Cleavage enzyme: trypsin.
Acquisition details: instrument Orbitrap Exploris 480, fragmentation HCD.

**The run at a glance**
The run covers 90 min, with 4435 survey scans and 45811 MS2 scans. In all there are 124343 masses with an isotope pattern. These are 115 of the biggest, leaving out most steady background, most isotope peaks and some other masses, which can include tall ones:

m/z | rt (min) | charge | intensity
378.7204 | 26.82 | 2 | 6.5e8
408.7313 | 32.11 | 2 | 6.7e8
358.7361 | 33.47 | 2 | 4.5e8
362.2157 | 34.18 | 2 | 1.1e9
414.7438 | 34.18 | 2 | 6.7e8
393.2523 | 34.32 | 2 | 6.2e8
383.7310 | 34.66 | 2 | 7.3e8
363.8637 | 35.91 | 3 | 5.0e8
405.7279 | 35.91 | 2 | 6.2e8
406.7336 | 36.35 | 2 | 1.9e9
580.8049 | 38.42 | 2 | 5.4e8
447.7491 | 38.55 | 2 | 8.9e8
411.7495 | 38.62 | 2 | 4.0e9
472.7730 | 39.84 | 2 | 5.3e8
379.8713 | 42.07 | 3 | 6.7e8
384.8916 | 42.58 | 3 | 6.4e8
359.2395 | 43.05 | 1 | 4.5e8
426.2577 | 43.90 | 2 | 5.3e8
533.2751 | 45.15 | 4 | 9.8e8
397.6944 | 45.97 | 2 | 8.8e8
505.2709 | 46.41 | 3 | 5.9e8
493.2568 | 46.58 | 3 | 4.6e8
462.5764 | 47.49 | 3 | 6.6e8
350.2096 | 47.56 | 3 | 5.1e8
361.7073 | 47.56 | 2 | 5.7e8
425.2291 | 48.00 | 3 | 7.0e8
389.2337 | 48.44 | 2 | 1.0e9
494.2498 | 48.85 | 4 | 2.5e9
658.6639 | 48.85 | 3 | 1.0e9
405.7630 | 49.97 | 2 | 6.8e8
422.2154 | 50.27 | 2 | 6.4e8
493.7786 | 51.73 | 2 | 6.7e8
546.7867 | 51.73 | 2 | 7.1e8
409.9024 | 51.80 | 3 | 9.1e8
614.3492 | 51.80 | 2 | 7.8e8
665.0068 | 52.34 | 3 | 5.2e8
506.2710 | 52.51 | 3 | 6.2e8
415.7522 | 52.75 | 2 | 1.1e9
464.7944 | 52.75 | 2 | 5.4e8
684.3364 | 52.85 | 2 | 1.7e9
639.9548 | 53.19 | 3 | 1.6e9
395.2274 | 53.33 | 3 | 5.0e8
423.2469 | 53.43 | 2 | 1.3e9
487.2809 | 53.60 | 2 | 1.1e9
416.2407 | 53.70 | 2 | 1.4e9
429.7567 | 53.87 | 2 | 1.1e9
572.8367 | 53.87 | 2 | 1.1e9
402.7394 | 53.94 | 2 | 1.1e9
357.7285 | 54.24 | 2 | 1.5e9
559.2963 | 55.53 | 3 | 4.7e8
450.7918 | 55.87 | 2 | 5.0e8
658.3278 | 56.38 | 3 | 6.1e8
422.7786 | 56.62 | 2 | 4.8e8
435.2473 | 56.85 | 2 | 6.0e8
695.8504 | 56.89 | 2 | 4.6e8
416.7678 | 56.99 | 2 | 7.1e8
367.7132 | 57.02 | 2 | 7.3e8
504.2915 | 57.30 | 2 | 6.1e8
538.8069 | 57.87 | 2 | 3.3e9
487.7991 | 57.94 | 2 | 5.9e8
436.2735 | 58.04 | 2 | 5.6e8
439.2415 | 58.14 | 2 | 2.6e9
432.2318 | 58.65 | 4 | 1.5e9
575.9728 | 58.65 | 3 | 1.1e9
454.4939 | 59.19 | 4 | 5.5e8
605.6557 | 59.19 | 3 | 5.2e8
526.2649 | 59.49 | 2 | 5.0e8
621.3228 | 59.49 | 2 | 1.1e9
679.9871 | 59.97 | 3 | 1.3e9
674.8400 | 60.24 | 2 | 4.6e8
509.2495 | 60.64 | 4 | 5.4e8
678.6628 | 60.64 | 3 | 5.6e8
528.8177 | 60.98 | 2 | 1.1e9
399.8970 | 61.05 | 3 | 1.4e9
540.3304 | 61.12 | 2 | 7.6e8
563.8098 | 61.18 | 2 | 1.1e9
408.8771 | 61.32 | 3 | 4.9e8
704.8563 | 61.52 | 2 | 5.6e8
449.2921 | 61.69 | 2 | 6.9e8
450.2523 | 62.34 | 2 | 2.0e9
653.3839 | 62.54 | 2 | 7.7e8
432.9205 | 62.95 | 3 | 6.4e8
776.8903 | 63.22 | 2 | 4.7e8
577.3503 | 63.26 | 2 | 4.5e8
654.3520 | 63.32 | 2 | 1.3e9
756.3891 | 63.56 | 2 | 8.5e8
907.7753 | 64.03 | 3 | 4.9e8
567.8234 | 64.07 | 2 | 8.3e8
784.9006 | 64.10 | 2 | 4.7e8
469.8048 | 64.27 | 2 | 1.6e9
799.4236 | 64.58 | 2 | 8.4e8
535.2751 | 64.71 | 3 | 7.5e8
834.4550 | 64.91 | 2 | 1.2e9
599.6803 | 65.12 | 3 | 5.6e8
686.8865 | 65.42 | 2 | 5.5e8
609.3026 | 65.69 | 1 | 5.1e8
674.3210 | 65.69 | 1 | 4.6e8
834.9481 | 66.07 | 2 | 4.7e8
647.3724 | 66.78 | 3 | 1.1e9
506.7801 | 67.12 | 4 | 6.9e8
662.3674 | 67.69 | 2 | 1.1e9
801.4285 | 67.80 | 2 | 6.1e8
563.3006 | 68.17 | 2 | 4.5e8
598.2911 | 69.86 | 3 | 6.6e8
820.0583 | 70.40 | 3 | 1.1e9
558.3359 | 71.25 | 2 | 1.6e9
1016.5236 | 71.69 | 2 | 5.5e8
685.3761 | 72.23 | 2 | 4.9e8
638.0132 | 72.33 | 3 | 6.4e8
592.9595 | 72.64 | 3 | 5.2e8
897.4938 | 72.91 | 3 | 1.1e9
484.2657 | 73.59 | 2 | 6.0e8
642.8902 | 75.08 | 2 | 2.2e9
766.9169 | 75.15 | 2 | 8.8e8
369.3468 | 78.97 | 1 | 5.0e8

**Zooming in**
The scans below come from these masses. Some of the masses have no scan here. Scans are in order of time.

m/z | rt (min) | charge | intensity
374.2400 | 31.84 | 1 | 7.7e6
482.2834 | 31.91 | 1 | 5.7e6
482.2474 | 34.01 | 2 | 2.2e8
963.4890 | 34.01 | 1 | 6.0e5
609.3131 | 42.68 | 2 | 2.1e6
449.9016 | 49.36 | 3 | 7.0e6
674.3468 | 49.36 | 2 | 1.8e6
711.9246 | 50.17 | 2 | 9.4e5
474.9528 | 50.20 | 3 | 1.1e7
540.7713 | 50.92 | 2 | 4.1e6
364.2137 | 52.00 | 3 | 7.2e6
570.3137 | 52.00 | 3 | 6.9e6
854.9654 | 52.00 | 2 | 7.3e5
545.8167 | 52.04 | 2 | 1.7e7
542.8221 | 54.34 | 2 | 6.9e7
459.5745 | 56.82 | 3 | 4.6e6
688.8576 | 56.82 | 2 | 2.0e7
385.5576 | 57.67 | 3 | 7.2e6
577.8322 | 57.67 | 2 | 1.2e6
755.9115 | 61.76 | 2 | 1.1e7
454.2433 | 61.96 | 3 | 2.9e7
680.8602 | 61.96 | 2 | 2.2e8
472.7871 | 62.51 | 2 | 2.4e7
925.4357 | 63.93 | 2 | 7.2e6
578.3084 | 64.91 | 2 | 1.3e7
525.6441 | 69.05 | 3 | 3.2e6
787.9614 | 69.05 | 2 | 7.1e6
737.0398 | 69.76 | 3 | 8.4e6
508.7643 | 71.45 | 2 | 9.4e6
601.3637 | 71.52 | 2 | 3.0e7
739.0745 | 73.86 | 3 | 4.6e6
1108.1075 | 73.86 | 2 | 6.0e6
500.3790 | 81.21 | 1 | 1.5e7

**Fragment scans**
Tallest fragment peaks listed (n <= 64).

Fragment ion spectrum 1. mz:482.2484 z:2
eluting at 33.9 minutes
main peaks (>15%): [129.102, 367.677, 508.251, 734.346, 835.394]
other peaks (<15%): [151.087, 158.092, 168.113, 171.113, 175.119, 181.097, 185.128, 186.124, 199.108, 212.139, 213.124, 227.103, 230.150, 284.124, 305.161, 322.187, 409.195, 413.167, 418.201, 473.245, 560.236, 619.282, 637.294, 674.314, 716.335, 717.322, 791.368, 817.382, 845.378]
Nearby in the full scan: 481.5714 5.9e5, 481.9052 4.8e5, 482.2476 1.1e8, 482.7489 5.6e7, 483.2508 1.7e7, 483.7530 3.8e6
Explained peaks: [(158.092, "y1-NH3"), (171.113, "int(TP-CO)"), (175.119, "y1"), (181.097, "int(TP-H2O)"), (199.108, "int(TP)"), (212.139, "b2-H2O"), (213.124, "b2-NH3"), (227.103, "int(PE)"), (230.150, "b2"), (284.124, "int(PEG)"), (305.161, "y2-NH3"), (322.187, "y2"), (367.677, "y6 2+"), (409.195, "y7-H2O 2+"), (413.167, "int(PEGE)"), (418.201, "y7 2+"), (473.245, "precursor-H2O 2+"), (508.251, "y4"), (560.236, "int(PEGEF)"), (619.282, "y5-H2O"), (637.294, "y5"), (716.335, "y6-H2O"), (717.322, "y6-NH3"), (734.346, "y6"), (817.382, "y7-H2O"), (835.394, "y7")]
Putative peptide: KTPEGEFR [99%]

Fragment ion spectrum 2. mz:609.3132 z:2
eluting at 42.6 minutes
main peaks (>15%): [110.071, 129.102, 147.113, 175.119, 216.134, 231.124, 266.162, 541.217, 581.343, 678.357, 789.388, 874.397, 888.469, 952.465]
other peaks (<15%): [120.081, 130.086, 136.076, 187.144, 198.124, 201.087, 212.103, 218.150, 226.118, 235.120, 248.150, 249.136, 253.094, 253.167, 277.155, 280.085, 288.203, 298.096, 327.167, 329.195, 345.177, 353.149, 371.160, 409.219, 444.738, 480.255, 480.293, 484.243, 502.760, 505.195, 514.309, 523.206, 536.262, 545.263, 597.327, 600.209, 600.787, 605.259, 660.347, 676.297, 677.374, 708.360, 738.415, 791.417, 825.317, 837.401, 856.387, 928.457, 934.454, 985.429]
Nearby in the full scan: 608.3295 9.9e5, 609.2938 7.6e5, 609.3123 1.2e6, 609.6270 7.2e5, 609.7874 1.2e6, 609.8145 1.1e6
Explained peaks: nothing assigned
Putative peptide: none found

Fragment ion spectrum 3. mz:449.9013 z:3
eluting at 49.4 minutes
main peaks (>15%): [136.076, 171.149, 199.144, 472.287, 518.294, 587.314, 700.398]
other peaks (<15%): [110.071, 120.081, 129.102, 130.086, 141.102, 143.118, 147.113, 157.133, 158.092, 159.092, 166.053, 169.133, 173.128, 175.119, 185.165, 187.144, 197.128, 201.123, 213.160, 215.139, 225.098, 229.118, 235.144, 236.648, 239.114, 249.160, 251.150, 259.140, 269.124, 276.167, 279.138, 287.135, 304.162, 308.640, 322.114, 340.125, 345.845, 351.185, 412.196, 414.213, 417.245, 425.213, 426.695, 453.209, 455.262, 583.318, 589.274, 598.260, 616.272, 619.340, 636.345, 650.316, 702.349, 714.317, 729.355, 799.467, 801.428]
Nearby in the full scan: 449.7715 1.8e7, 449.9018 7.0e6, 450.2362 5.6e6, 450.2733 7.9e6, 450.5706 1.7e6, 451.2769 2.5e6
Explained peaks: [(110.071, "imm H"), (136.076, "imm Y"), (158.092, "y1-NH3"), (175.119, "y1"), (249.160, "a2"), (287.135, "y2-NH3"), (304.162, "y2"), (308.640, "b5 2+"), (322.114, "int(HSD-H2O)"), (340.125, "int(HSD)"), (414.213, "b3"), (417.245, "y3"), (453.209, "int(LHSD)"), (518.294, "y4"), (598.260, "b5-H2O"), (616.272, "b5"), (619.340, "y5"), (729.355, "b6")]
Putative peptide: YLHSDITTLER [99%]

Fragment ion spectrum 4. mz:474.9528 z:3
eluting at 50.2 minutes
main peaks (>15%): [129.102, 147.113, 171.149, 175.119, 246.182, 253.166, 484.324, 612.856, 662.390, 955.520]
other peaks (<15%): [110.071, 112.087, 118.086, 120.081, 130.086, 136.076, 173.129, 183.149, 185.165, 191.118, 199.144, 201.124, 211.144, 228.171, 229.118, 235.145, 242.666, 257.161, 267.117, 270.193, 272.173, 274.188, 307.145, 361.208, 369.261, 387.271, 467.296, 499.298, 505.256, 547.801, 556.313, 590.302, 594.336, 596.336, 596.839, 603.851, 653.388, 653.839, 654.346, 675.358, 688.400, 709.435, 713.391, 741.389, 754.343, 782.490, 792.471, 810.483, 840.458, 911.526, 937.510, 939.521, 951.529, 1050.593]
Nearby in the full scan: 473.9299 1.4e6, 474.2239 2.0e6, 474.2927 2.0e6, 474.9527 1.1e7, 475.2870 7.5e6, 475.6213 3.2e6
Explained peaks: [(112.087, "imm R-NH3"), (171.149, "a2"), (175.119, "y1"), (183.149, "int(PL-CO)"), (199.144, "b2"), (211.144, "int(PL)"), (242.666, "y4 2+"), (257.161, "y2-NH3"), (270.193, "int(IR)"), (274.188, "y2"), (369.261, "y3-H2O"), (387.271, "y3"), (467.296, "y4-NH3"), (484.324, "y4"), (547.801, "y10-NH3 2+"), (556.313, "y10 2+"), (596.336, "y5-NH3"), (603.851, "y11-H2O 2+"), (612.856, "y11 2+"), (653.388, "y12-H2O 2+"), (662.390, "y12 2+"), (709.435, "b7"), (782.490, "a8"), (792.471, "b8-H2O"), (810.483, "b8"), (840.458, "y8-H2O"), (911.526, "a9"), (937.510, "y9-H2O"), (939.521, "b9"), (955.520, "y9")]
Putative peptide: VVIRPSGTEPLVR [99%]

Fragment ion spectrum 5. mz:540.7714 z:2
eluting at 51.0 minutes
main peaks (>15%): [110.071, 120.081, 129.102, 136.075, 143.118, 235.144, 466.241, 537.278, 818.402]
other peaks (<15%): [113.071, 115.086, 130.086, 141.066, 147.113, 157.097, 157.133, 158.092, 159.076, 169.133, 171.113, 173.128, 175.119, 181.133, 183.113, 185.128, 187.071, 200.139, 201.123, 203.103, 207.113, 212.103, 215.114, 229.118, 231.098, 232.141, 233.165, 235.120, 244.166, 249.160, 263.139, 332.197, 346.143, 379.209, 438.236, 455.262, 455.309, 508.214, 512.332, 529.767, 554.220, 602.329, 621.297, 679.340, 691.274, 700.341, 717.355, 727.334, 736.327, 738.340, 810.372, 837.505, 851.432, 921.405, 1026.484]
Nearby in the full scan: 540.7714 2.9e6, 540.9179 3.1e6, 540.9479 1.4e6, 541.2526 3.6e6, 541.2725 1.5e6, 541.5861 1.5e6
Explained peaks: [(120.081, "imm F"), (129.102, "y1-H2O"), (130.086, "y1-NH3"), (136.075, "imm Y"), (147.113, "y1"), (173.128, "int(VT-CO)"), (183.113, "int(VT-H2O)"), (201.123, "int(VT)"), (212.103, "int(PN)"), (235.144, "a2"), (244.166, "y2"), (263.139, "b2"), (438.236, "y4-NH3"), (455.262, "y4"), (602.329, "y5"), (717.355, "y6"), (818.402, "y7")]
Putative peptide: YVTDFPNPK [99%]

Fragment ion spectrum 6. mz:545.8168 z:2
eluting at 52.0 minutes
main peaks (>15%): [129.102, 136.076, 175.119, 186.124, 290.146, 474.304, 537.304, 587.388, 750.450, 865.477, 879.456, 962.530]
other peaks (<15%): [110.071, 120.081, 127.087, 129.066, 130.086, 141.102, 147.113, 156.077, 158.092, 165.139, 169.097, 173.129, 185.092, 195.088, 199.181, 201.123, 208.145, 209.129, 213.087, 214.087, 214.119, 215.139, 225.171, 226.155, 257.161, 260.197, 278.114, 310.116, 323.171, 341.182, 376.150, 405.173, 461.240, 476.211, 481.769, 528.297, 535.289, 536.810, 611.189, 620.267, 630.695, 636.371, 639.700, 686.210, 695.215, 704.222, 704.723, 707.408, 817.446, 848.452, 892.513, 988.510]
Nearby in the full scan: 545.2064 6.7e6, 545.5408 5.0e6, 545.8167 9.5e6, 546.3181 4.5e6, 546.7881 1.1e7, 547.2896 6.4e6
Explained peaks: [(136.076, "imm Y"), (158.092, "y1-NH3"), (173.129, "int(IS-CO)"), (175.119, "y1"), (185.092, "int(PD-CO)"), (201.123, "int(IS)"), (208.145, "b2-H2O"), (209.129, "b2-NH3"), (213.087, "int(PD)"), (226.155, "b2"), (257.161, "y2-NH3"), (323.171, "b3-H2O"), (341.182, "b3"), (376.150, "int(PDY)"), (474.304, "y4"), (481.769, "y8 2+"), (536.810, "precursor-H2O 2+"), (537.304, "precursor-NH3 2+"), (587.388, "y5"), (750.450, "y6"), (817.446, "b7"), (848.452, "y7-NH3"), (865.477, "y7"), (962.530, "y8")]
Putative peptide: KPDYISLVR [99%]

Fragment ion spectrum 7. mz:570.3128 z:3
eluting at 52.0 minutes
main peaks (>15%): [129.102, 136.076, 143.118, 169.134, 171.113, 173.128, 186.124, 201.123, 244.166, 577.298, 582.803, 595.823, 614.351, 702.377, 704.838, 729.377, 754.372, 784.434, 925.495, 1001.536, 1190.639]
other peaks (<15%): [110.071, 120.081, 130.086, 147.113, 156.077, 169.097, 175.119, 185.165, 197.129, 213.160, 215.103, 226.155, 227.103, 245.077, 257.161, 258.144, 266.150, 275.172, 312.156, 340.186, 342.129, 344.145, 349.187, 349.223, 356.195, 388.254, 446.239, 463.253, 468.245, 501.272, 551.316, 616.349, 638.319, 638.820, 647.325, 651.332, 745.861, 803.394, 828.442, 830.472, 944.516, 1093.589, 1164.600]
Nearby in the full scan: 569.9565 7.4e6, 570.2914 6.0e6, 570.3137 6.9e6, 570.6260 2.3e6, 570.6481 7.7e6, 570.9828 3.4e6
Explained peaks: [(129.102, "y1-H2O"), (130.086, "y1-NH3"), (136.076, "imm Y"), (143.118, "a2"), (147.113, "y1"), (169.097, "int(PA)"), (169.134, "int(PV-CO)"), (171.113, "b2"), (186.124, "int(GK)"), (197.129, "int(PV)"), (215.103, "int(VD)"), (226.155, "int(KP)"), (227.103, "int(PE)"), (257.161, "y2-H2O"), (258.144, "y2-NH3"), (266.150, "int(PPA)"), (275.172, "y2"), (312.156, "int(PVD)"), (340.186, "int(PEI)"), (342.129, "int(DPE)"), (349.187, "int(YGK)"), (388.254, "y3"), (446.239, "int(YGKP)"), (463.253, "y8 2+"), (468.245, "int(PEIQ)"), (577.298, "int(PPAPVD)"), (595.823, "y11 2+"), (614.351, "y5"), (616.349, "b6"), (651.332, "int(PVDPEI)"), (729.377, "y6"), (784.434, "b8"), (828.442, "y7"), (925.495, "y8"), (1093.589, "y10"), (1190.639, "y11")]
Putative peptide: GLYGKPPAPVDPEIQK [99%]
Likely interfering peptide: SIVDEYGNKGEEIVR, charge 3, m/z 569.96; its peaks: y1 175.119, b2 201.123, y6 702.377, y7 830.472, y8 944.516, y9 1001.536, y10 1164.600

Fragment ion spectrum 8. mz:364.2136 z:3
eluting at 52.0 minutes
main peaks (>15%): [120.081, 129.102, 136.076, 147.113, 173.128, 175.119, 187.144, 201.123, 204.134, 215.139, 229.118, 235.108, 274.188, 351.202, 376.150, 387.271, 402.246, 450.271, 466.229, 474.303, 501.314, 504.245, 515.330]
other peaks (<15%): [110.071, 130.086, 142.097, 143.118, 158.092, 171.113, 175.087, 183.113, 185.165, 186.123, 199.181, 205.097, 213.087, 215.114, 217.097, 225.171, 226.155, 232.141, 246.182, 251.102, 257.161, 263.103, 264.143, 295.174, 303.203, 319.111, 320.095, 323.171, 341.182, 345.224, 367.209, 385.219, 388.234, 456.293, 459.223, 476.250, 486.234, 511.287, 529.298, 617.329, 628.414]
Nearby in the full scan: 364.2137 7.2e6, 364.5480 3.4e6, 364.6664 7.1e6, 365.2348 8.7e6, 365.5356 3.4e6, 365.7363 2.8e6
Same neutral mass as scan 6, in a different charge state and at about the same time. Recurring here: that scan's b2, b3, y1 and y4.
Explained peaks: [(136.076, "imm Y"), (158.092, "y1-NH3"), (175.119, "y1"), (226.155, "b2"), (257.161, "y2-NH3"), (274.188, "y2"), (323.171, "b3-H2O"), (341.182, "b3"), (376.150, "int(PDY)"), (387.271, "y3"), (456.293, "y4-H2O"), (474.303, "y4"), (476.250, "a4"), (486.234, "b4-H2O"), (504.245, "b4"), (617.329, "b5")]
Putative peptide: KPDYISLVR [99%]

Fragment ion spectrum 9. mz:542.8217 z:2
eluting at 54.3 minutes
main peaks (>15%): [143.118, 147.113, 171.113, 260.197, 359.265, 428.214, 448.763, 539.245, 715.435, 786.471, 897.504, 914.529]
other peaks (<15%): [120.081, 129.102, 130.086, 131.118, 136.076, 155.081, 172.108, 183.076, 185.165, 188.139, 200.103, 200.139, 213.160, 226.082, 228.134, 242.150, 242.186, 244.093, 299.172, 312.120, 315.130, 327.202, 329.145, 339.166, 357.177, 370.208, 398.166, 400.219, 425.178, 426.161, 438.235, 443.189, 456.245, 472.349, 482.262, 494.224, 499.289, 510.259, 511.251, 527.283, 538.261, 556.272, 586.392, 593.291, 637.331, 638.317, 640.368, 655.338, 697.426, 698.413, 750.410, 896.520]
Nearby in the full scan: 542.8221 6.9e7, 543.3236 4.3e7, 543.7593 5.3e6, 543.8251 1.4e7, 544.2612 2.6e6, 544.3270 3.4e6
Explained peaks: [(129.102, "y1-H2O"), (130.086, "y1-NH3"), (143.118, "a2"), (147.113, "y1"), (171.113, "b2"), (172.108, "int(QA-CO)"), (185.165, "int(IV-CO)"), (200.103, "int(QA)"), (200.139, "int(NI-CO)"), (213.160, "int(IV)"), (226.082, "int(EN-H2O)"), (228.134, "int(NI)"), (242.150, "int(LQ)"), (242.186, "y2-H2O"), (244.093, "int(EN)"), (260.197, "y2"), (299.172, "b3"), (315.130, "int(AEN)"), (327.202, "int(NIV)"), (329.145, "int(QAE)"), (339.166, "int(ENI-H2O)"), (357.177, "int(ENI)"), (359.265, "y3"), (370.208, "b4"), (428.214, "int(AENI)"), (443.189, "int(QAEN)"), (448.763, "y8-H2O 2+"), (456.245, "int(ENIV)"), (472.349, "y4"), (586.392, "y5"), (697.426, "y6-H2O"), (698.413, "y6-NH3"), (715.435, "y6"), (786.471, "y7"), (896.520, "y8-H2O"), (897.504, "y8-NH3"), (914.529, "y8")]
Putative peptide: GLQAENIVIK [99%]

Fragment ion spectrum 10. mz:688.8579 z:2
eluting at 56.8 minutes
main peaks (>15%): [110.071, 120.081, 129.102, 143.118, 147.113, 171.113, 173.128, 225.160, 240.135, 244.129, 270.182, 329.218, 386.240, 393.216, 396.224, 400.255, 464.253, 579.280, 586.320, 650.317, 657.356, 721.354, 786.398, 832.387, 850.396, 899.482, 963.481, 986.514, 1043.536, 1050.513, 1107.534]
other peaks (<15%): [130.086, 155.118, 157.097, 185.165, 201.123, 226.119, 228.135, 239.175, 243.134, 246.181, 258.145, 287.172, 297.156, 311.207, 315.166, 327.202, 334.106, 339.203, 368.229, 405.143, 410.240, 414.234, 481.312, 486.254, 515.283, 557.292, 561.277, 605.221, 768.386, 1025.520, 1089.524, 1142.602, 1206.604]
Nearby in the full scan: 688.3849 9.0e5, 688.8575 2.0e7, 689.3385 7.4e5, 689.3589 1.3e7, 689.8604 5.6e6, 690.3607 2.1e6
Explained peaks: [(129.102, "y1-H2O"), (130.086, "y1-NH3"), (143.118, "a2"), (147.113, "y1"), (157.097, "int(VG)"), (171.113, "b2"), (173.128, "int(SI-CO)"), (201.123, "int(SI)"), (226.119, "int(VGS-H2O)"), (240.135, "int(GSI-H2O)"), (243.134, "int(IE)"), (244.129, "int(VGS)"), (246.181, "y2"), (258.145, "int(GSI)"), (270.182, "b3"), (327.202, "b4"), (329.218, "y3-CH4SO"), (334.106, "int(DAM[+15.9949])"), (386.240, "a5"), (393.216, "y3"), (396.224, "b5-H2O"), (400.255, "y4-CH4SO"), (405.143, "int(ADAM[+15.9949])"), (414.234, "b5"), (464.253, "y4"), (515.283, "y5-CH4SO"), (579.280, "y5"), (586.320, "y6-CH4SO"), (650.317, "y6"), (657.356, "y7-CH4SO"), (721.354, "y7"), (786.398, "y8-CH4SO"), (832.387, "y8-H2O"), (850.396, "y8"), (899.482, "y9-CH4SO"), (963.481, "y9"), (986.514, "y10-CH4SO"), (1043.536, "y11-CH4SO"), (1050.513, "y10"), (1089.524, "y11-H2O"), (1107.534, "y11"), (1142.602, "y12-CH4SO"), (1206.604, "y12")]
Putative peptide: GLVGSIEAADAM[+15.9949]VK [99%]

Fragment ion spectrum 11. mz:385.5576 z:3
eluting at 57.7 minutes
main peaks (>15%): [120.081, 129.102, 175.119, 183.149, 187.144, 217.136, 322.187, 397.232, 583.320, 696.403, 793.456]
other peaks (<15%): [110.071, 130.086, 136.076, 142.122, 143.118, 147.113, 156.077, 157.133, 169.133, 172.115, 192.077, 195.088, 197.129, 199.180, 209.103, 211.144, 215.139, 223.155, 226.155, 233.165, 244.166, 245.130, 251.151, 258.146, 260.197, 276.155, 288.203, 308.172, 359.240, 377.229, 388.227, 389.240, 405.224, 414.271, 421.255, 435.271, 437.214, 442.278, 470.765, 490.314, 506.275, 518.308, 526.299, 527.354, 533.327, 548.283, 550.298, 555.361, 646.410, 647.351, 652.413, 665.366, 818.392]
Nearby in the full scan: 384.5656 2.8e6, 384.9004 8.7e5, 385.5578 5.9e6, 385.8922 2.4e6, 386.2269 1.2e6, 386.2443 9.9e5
Explained peaks: [(110.071, "imm H"), (120.081, "imm F"), (129.102, "y1-H2O"), (130.086, "y1-NH3"), (147.113, "y1"), (183.149, "int(PI-CO)"), (187.144, "a2"), (195.088, "int(GH)"), (197.129, "b2-H2O"), (211.144, "int(PI)"), (215.139, "b2"), (223.155, "int(HL-CO)"), (245.130, "int(FP)"), (251.151, "int(HL)"), (258.146, "y2-H2O"), (276.155, "y2"), (308.172, "int(IGH)"), (388.227, "y7-H2O 2+"), (389.240, "y3"), (397.232, "y7 2+"), (405.224, "int(PIGH)"), (421.255, "int(IGHL)"), (437.214, "int(GHLE)"), (470.765, "y8 2+"), (518.308, "int(PIGHL)"), (526.299, "y4"), (583.320, "y5"), (647.351, "int(PIGHLE)"), (696.403, "y6"), (793.456, "y7")]
Putative peptide: TLFPIGHLEK [99%]
Likely interfering peptide: AHILPLM[+15.9949]ALR, charge 3, m/z 384.23; its peaks: y1 175.119, b2 209.103, y2 288.203, b3 322.187, y3 359.240, b4 435.271, y4 506.275

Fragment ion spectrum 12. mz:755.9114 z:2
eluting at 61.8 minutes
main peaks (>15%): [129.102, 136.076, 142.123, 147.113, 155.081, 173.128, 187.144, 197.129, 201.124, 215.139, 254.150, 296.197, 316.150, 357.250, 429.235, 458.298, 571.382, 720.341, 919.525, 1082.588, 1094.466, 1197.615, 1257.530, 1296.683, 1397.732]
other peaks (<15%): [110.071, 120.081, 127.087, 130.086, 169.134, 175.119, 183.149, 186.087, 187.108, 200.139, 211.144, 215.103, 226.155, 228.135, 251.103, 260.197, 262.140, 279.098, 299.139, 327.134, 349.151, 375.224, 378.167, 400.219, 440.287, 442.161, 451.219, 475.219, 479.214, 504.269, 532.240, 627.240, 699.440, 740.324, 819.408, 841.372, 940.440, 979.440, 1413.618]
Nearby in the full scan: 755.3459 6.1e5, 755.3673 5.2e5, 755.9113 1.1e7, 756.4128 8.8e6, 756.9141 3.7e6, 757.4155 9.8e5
Explained peaks: [(129.102, "y1-H2O"), (130.086, "y1-NH3"), (136.076, "imm Y"), (147.113, "y1"), (173.128, "int(TV-CO)"), (183.149, "int(PL-CO)"), (186.087, "int(GQ)"), (187.108, "int(VD-CO)"), (187.144, "a2"), (197.129, "b2-H2O"), (201.124, "int(TV)"), (211.144, "int(PL)"), (215.103, "int(VD)"), (215.139, "b2"), (251.103, "int(DY-CO)"), (260.197, "y2"), (279.098, "int(DY)"), (296.197, "b3-H2O"), (299.139, "int(YY-CO)"), (316.150, "int(TVD)"), (327.134, "int(YY)"), (349.151, "int(YGQ)"), (357.250, "y3"), (378.167, "int(VDY)"), (400.219, "int(GQIT)"), (429.235, "b4"), (440.287, "y4-H2O"), (442.161, "int(DYY)"), (458.298, "y4"), (479.214, "int(TVDY)"), (571.382, "y5"), (699.440, "y6"), (919.525, "y8"), (940.440, "b8"), (1082.588, "y9"), (1197.615, "y10"), (1296.683, "y11"), (1397.732, "y12")]
Putative peptide: ITVDYYGQITPLK [99%]

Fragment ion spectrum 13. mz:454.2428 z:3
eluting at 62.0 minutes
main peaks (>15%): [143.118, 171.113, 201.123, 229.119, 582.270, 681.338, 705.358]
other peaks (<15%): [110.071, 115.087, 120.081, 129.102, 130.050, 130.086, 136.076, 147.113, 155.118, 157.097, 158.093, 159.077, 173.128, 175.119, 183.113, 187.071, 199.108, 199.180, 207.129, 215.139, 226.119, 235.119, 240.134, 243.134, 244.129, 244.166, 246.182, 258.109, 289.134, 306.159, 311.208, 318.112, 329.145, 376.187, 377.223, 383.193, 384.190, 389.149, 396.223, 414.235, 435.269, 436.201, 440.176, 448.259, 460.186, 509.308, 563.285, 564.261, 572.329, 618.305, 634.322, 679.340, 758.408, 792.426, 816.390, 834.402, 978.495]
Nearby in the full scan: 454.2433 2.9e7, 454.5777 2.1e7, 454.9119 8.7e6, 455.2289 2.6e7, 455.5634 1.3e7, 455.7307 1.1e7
Compared with scan 10, this peptide measures about 15.99 Da lighter. Recurring here: scan 10's b2, b5, y1 and y2. Shifted by that mass: that scan's y3 to 377.223, y4 to 448.259, y5 to 563.285, y6 to 634.322, y7 to 705.358.
Explained peaks: [(129.102, "y1-H2O"), (130.086, "y1-NH3"), (143.118, "a2"), (147.113, "y1"), (171.113, "b2"), (226.119, "int(VGS-H2O)"), (244.129, "int(VGS)"), (246.182, "y2"), (258.109, "int(AAD)"), (318.112, "int(DAM)"), (329.145, "int(AADA)"), (377.223, "y3"), (389.149, "int(ADAM)"), (396.223, "b5-H2O"), (414.235, "b5"), (448.259, "y4"), (509.308, "b6-H2O"), (563.285, "y5"), (634.322, "y6"), (705.358, "y7"), (816.390, "y8-H2O"), (834.402, "y8")]
Putative peptide: GLVGSIEAADAMVK [99%]

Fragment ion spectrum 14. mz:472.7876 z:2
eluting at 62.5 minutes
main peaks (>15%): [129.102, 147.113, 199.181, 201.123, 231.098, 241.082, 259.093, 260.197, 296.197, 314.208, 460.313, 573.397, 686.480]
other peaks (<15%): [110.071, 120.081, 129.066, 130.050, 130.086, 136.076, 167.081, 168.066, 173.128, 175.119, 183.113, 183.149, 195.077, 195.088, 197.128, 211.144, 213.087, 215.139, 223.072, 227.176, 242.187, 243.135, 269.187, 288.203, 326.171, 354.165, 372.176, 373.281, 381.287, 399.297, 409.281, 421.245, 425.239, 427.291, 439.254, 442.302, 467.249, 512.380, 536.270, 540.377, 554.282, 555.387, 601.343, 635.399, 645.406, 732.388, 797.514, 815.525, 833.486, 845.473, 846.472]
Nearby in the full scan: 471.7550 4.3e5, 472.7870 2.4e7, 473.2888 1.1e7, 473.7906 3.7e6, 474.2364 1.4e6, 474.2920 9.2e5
Explained peaks: [(129.102, "y1-H2O"), (130.086, "y1-NH3"), (147.113, "y1"), (173.128, "int(IS-CO)"), (183.113, "int(IS-H2O)"), (199.181, "int(LI-CO)"), (201.123, "int(IS)"), (215.139, "int(EL-CO)"), (227.176, "int(LI)"), (231.098, "a2"), (241.082, "b2-H2O"), (242.187, "y2-H2O"), (243.135, "int(EL)"), (259.093, "b2"), (260.197, "y2"), (296.197, "int(LIS-H2O)"), (314.208, "int(LIS)"), (354.165, "b3-H2O"), (372.176, "b3"), (373.281, "y3"), (427.291, "int(LISL)"), (442.302, "y4-H2O"), (460.313, "y4"), (467.249, "b4-H2O"), (554.282, "b5-H2O"), (555.387, "y5-H2O"), (573.397, "y5"), (686.480, "y6"), (797.514, "y7-H2O"), (815.525, "y7")]
Putative peptide: EELISLIK [98%]

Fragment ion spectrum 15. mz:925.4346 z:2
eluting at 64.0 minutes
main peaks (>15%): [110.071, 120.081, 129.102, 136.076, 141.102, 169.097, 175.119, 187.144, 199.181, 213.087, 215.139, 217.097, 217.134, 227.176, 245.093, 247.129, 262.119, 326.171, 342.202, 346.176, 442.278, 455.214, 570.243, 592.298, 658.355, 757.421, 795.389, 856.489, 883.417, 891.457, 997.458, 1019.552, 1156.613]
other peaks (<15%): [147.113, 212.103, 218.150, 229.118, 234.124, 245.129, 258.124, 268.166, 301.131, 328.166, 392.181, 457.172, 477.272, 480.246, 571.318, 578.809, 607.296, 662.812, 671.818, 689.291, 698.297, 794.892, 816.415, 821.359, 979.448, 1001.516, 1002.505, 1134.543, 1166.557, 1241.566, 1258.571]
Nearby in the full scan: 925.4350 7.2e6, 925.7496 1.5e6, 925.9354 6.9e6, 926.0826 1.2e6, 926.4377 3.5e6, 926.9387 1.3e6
Explained peaks: [(120.081, "imm F"), (229.118, "y2-H2O"), (234.124, "a2"), (245.093, "b2-NH3"), (247.129, "y2"), (262.119, "b2"), (326.171, "int(PDL)"), (328.166, "int(PFT-H2O)"), (346.176, "int(PFT)"), (455.214, "int(PDLE)"), (457.172, "b4-NH3"), (570.243, "int(PDLED)"), (592.298, "y5"), (698.297, "int(PDLEDQ)"), (891.457, "y8"), (1134.543, "y10"), (1258.571, "b11")]
Putative peptide: FNPDLEDQGKNPFTLD [85%]; else other [15%]

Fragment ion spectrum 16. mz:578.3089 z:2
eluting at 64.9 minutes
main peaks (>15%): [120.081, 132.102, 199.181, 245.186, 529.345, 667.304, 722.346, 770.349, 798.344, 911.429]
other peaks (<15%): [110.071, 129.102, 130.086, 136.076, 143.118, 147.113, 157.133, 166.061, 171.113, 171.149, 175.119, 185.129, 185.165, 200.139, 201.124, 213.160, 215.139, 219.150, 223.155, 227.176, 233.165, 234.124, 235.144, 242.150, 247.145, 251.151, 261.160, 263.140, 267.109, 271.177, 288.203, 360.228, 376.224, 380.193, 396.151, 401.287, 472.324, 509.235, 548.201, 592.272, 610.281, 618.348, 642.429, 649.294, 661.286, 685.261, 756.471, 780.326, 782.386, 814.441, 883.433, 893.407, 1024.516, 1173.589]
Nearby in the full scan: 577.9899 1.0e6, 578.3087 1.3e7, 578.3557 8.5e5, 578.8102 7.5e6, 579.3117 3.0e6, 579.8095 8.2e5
Explained peaks: [(110.071, "imm H"), (132.102, "y1"), (223.155, "a2"), (227.176, "y2-H2O"), (245.186, "y2"), (251.151, "b2"), (267.109, "int(HE)"), (380.193, "b3"), (396.151, "int(HEE)"), (509.235, "b4"), (592.272, "b5-H2O"), (610.281, "b5"), (649.294, "b6-H2O"), (667.304, "b6"), (770.349, "a7"), (798.344, "b7"), (883.433, "a8"), (911.429, "b8"), (1024.516, "b9")]
Putative peptide: LHEETGMILL [99%]

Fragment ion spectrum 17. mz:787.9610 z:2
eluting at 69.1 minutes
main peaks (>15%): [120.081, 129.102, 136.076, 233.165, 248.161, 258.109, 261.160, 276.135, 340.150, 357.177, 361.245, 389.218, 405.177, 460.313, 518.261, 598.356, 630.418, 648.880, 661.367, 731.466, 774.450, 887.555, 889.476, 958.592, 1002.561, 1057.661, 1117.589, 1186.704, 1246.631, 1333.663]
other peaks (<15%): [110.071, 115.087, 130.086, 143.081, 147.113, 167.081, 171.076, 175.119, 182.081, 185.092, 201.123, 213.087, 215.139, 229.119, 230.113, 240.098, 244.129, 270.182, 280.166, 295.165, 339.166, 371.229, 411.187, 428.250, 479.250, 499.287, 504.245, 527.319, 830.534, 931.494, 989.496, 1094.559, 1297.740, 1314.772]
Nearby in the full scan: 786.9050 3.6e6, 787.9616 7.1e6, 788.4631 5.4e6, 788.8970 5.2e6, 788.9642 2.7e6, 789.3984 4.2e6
Explained peaks: [(120.081, "imm F"), (129.102, "y1-H2O"), (130.086, "y1-NH3"), (147.113, "y1"), (201.123, "int(VT)"), (215.139, "int(LT)"), (229.119, "int(EV)"), (230.113, "int(QE-CO)"), (233.165, "a2"), (240.098, "int(QE-H2O)"), (248.161, "y2"), (258.109, "int(QE)"), (261.160, "b2"), (270.182, "int(GIV)"), (276.135, "int(FQ)"), (339.166, "int(QEV-H2O)"), (357.177, "int(QEV)"), (361.245, "y3"), (371.229, "int(VTGI)"), (389.218, "b3"), (405.177, "int(FQE)"), (460.313, "y4"), (504.245, "int(FQEV)"), (518.261, "b4"), (630.418, "y6"), (648.880, "y13-H2O 2+"), (731.466, "y7"), (830.534, "y8"), (887.555, "y9"), (958.592, "y10"), (1057.661, "y11"), (1186.704, "y12"), (1297.740, "y13-NH3"), (1314.772, "y13")]
Putative peptide: LFQEVAGVTGIVLTK [99%]

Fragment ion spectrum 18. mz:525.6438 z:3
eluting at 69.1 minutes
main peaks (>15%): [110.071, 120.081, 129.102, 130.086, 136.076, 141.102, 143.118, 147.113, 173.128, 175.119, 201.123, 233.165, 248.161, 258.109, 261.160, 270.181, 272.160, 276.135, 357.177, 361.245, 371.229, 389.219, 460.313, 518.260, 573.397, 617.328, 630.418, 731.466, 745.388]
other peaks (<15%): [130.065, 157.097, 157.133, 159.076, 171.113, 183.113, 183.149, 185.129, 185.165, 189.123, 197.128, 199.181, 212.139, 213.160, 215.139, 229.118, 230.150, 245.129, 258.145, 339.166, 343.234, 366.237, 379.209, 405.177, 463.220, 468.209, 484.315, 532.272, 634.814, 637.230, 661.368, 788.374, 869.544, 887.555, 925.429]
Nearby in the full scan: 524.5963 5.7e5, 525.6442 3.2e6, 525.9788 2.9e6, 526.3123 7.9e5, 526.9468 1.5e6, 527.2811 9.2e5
The same neutral mass as scan 17, in a different charge state and at about the same time. Shared peaks include scan 17's b4, y1, y2, y3, y4, y6, y7 and y9.
Explained peaks: [(120.081, "imm F"), (129.102, "y1-H2O"), (130.086, "y1-NH3"), (143.118, "int(VA-CO)"), (147.113, "y1"), (157.097, "int(GV)"), (159.076, "int(TG)"), (171.113, "int(VA)"), (173.128, "int(VT-CO)"), (183.113, "int(VT-H2O)"), (185.165, "int(IV-CO)"), (197.128, "int(LT-H2O)"), (201.123, "int(VT)"), (213.160, "int(IV)"), (215.139, "int(LT)"), (229.118, "int(EV)"), (230.150, "y2-H2O"), (233.165, "a2"), (248.161, "y2"), (258.109, "int(QE)"), (258.145, "int(GVT)"), (261.160, "b2"), (270.181, "int(GIV)"), (272.160, "int(TGI)"), (276.135, "int(FQ)"), (339.166, "int(QEV-H2O)"), (343.234, "y3-H2O"), (357.177, "int(QEV)"), (361.245, "y3"), (366.237, "y7 2+"), (371.229, "int(VTGI)"), (389.219, "b3"), (405.177, "int(FQE)"), (460.313, "y4"), (518.260, "b4"), (573.397, "y5"), (617.328, "b5"), (630.418, "y6"), (731.466, "y7"), (745.388, "b7"), (869.544, "y9-H2O"), (887.555, "y9")]
Putative peptide: LFQEVAGVTGIVLTK [99%]

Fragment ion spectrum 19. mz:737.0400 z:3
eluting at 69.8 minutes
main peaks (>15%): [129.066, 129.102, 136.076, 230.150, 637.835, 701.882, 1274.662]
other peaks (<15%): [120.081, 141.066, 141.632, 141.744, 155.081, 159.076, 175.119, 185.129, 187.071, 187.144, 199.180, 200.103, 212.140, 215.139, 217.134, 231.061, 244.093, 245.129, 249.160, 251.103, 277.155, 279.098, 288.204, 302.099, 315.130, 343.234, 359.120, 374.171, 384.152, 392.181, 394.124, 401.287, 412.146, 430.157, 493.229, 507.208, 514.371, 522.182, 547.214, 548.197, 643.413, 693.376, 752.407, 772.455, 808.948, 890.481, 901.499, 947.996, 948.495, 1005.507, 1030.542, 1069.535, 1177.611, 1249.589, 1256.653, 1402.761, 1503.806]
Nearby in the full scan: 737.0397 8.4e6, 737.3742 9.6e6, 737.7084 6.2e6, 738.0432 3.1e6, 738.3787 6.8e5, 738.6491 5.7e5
Explained peaks: [(120.081, "imm F"), (129.066, "b2"), (136.076, "imm Y"), (159.076, "int(AD-CO)"), (175.119, "y1"), (187.071, "int(AD)"), (187.144, "int(LT-CO)"), (200.103, "b3"), (212.140, "int(TK-H2O)"), (215.139, "int(LT)"), (217.134, "int(PF-CO)"), (230.150, "int(TK)"), (231.061, "int(DD)"), (244.093, "int(GAD)"), (245.129, "int(PF)"), (249.160, "int(YL-CO)"), (251.103, "int(DY-CO)"), (277.155, "int(YL)"), (279.098, "int(DY)"), (288.204, "y2"), (302.099, "int(ADD)"), (315.130, "b4"), (343.234, "int(LTK)"), (359.120, "int(GADD)"), (374.171, "int(PFE)"), (392.181, "int(DYL)"), (394.124, "int(DDY)"), (401.287, "y3"), (412.146, "b5-H2O"), (430.157, "b5"), (493.229, "int(DYLT)"), (507.208, "int(DDYL)"), (514.371, "y4"), (637.835, "y10 2+"), (643.413, "y5"), (693.376, "y11-NH3 2+"), (701.882, "y11 2+"), (752.407, "y12 2+"), (772.455, "y6"), (808.948, "y13 2+"), (890.481, "y14 2+"), (901.499, "y7"), (947.996, "y15 2+"), (948.495, "y15 2+ iso1"), (1005.507, "y16 2+"), (1030.542, "y8"), (1069.535, "y18 2+"), (1177.611, "y9"), (1256.653, "y10-H2O"), (1274.662, "y10"), (1402.761, "y11"), (1503.806, "y12")]
Putative peptide: AGADDYLTKPFEEEELLLR [99%]

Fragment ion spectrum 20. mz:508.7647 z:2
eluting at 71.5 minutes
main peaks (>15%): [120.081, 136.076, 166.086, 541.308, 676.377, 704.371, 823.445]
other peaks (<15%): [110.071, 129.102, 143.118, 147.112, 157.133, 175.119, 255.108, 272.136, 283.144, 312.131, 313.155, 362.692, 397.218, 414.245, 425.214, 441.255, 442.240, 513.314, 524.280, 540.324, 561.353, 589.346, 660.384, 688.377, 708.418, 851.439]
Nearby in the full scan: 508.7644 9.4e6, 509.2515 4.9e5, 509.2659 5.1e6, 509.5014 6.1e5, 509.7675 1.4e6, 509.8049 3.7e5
Explained peaks: [(120.081, "imm F"), (136.076, "imm Y"), (166.086, "y1"), (255.108, "b2-NH3"), (272.136, "b2"), (312.131, "b3-NH3"), (313.155, "y2"), (414.245, "a4"), (425.214, "b4-NH3"), (442.240, "b4"), (513.314, "a5"), (524.280, "b5-NH3"), (541.308, "b5"), (676.377, "a6"), (704.371, "b6"), (823.445, "a7"), (851.439, "b7")]
Putative peptide: DRGIVYFF [99%]

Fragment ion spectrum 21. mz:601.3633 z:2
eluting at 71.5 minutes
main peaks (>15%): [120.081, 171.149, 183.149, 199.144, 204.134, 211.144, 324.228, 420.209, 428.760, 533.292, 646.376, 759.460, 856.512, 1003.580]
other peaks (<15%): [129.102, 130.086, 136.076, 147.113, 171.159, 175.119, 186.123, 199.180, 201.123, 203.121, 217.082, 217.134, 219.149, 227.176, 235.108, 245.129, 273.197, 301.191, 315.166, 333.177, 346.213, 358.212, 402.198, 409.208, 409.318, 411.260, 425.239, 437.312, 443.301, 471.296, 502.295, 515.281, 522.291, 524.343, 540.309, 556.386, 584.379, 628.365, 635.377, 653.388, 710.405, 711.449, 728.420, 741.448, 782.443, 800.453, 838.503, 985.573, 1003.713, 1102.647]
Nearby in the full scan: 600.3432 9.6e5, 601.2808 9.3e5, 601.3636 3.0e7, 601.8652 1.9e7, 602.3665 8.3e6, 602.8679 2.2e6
Explained peaks: [(120.081, "imm F"), (129.102, "y1-H2O"), (130.086, "y1-NH3"), (147.113, "y1"), (171.149, "a2"), (183.149, "int(PL-CO)"), (186.123, "y2-H2O"), (199.144, "b2"), (199.180, "int(LL-CO)"), (201.123, "int(LS)"), (204.134, "y2"), (211.144, "int(PL)"), (217.082, "int(SE)"), (217.134, "int(FP-CO)"), (227.176, "int(LL)"), (245.129, "int(FP)"), (315.166, "y3-H2O"), (324.228, "int(PLL)"), (333.177, "y3"), (346.213, "b3"), (358.212, "int(FPL)"), (402.198, "y4-H2O"), (420.209, "y4"), (428.760, "y8 2+"), (437.312, "int(PLLL)"), (471.296, "int(FPLL)"), (502.295, "y9 2+"), (515.281, "y5-H2O"), (524.343, "int(PLLLS)"), (533.292, "y5"), (628.365, "y6-H2O"), (646.376, "y6"), (653.388, "int(PLLLSE)"), (741.448, "y7-H2O"), (759.460, "y7"), (838.503, "y8-H2O"), (856.512, "y8"), (985.573, "y9-H2O"), (1003.580, "y9"), (1102.647, "y10")]
Putative peptide: VVFPLLLSEGK [99%]

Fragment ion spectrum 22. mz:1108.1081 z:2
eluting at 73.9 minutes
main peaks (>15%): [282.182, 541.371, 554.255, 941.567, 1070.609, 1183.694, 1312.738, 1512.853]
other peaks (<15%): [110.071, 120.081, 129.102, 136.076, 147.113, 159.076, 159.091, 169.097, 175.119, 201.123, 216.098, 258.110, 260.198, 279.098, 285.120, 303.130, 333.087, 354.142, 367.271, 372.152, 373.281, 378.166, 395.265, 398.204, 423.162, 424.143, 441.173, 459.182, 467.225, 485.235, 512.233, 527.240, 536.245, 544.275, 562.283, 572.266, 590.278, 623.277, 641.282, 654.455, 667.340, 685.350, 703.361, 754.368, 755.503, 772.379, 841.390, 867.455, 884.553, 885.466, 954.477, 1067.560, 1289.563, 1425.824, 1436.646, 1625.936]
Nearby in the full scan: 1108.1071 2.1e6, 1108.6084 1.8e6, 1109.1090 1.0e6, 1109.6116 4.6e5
Explained peaks: [(129.102, "y1-H2O"), (147.113, "y1"), (159.076, "b2"), (169.097, "int(PA)"), (201.123, "int(SL)"), (216.098, "b3"), (260.198, "y2"), (282.182, "int(IPA)"), (285.120, "b4-H2O"), (303.130, "b4"), (372.152, "b5-H2O"), (373.281, "y3"), (395.265, "int(IPAI)"), (459.182, "b6-H2O"), (541.371, "y5"), (562.283, "a7"), (572.266, "b7-H2O"), (590.278, "b7"), (654.455, "y6"), (685.350, "b8-H2O"), (703.361, "b8"), (755.503, "y7"), (772.379, "b9-H2O"), (884.553, "y8"), (885.466, "b10-H2O"), (941.567, "y9"), (1070.609, "y10"), (1183.694, "y11"), (1312.738, "y12"), (1425.824, "y13"), (1512.853, "y14"), (1625.936, "y15")]
Putative peptide: SAGSSSLLSLELEGETIPAIIK [99%]

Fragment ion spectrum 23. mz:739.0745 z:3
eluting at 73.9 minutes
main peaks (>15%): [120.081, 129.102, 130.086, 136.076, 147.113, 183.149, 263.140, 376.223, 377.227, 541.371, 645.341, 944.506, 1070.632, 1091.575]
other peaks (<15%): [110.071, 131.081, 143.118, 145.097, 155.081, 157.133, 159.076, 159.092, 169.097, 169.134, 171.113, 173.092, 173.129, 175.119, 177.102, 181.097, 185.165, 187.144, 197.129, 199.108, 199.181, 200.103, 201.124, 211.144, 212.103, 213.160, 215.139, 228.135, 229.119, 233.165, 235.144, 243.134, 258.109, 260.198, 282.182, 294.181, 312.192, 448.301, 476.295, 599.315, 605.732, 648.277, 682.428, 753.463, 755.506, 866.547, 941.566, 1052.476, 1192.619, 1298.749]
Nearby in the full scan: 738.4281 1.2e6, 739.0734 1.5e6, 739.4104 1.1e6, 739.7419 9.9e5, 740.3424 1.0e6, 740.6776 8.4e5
The same neutral mass as scan 22, in a different charge state and at about the same time. Shared peaks include scan 22's b2, y1, y2, y5, y7 and y9.
Explained peaks: [(129.102, "y1-H2O"), (130.086, "y1-NH3"), (131.081, "a2"), (147.113, "y1"), (159.076, "b2"), (187.144, "y3 2+"), (260.198, "y2"), (541.371, "y5"), (755.506, "y7"), (941.566, "y9")]
Putative peptide: SAGSSSLLSLELEGETIPAIIK [90%]
Likely interfering peptide: ATGFAQLSSHNVQEALDLGFIAHLATIK, charge 4, m/z 738.89; its peaks: b2 173.092, y6 682.428, y7 753.463, y8 866.547, y10 1070.632, y12 1298.749

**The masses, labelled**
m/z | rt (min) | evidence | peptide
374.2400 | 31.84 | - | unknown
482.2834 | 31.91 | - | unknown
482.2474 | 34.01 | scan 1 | KTPEGEFR
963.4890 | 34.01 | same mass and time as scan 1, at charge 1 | KTPEGEFR
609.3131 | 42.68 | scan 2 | unknown
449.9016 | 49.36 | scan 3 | YLHSDITTLER
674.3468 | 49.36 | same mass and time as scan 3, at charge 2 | YLHSDITTLER
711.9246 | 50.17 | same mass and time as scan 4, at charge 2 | VVIRPSGTEPLVR
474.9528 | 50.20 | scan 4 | VVIRPSGTEPLVR
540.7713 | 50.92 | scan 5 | YVTDFPNPK
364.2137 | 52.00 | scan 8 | KPDYISLVR
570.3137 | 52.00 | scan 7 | GLYGKPPAPVDPEIQK
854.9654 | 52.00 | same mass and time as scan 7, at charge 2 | GLYGKPPAPVDPEIQK
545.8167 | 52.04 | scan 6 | KPDYISLVR
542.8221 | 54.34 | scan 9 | GLQAENIVIK
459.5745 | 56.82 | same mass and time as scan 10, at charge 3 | GLVGSIEAADAM[+15.9949]VK
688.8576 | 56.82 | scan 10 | GLVGSIEAADAM[+15.9949]VK
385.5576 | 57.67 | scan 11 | TLFPIGHLEK
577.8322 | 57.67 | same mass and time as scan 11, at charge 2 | TLFPIGHLEK
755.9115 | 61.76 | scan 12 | ITVDYYGQITPLK
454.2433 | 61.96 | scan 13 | GLVGSIEAADAMVK
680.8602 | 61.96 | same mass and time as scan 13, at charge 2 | GLVGSIEAADAMVK
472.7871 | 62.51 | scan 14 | EELISLIK
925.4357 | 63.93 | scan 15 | FNPDLEDQGKNPFTLD
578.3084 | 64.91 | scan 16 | LHEETGMILL
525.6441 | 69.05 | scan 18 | LFQEVAGVTGIVLTK
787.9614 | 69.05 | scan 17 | LFQEVAGVTGIVLTK
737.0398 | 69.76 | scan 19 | AGADDYLTKPFEEEELLLR
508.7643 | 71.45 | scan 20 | DRGIVYFF
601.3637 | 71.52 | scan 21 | VVFPLLLSEGK
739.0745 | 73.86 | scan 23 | SAGSSSLLSLELEGETIPAIIK
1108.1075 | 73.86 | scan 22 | SAGSSSLLSLELEGETIPAIIK
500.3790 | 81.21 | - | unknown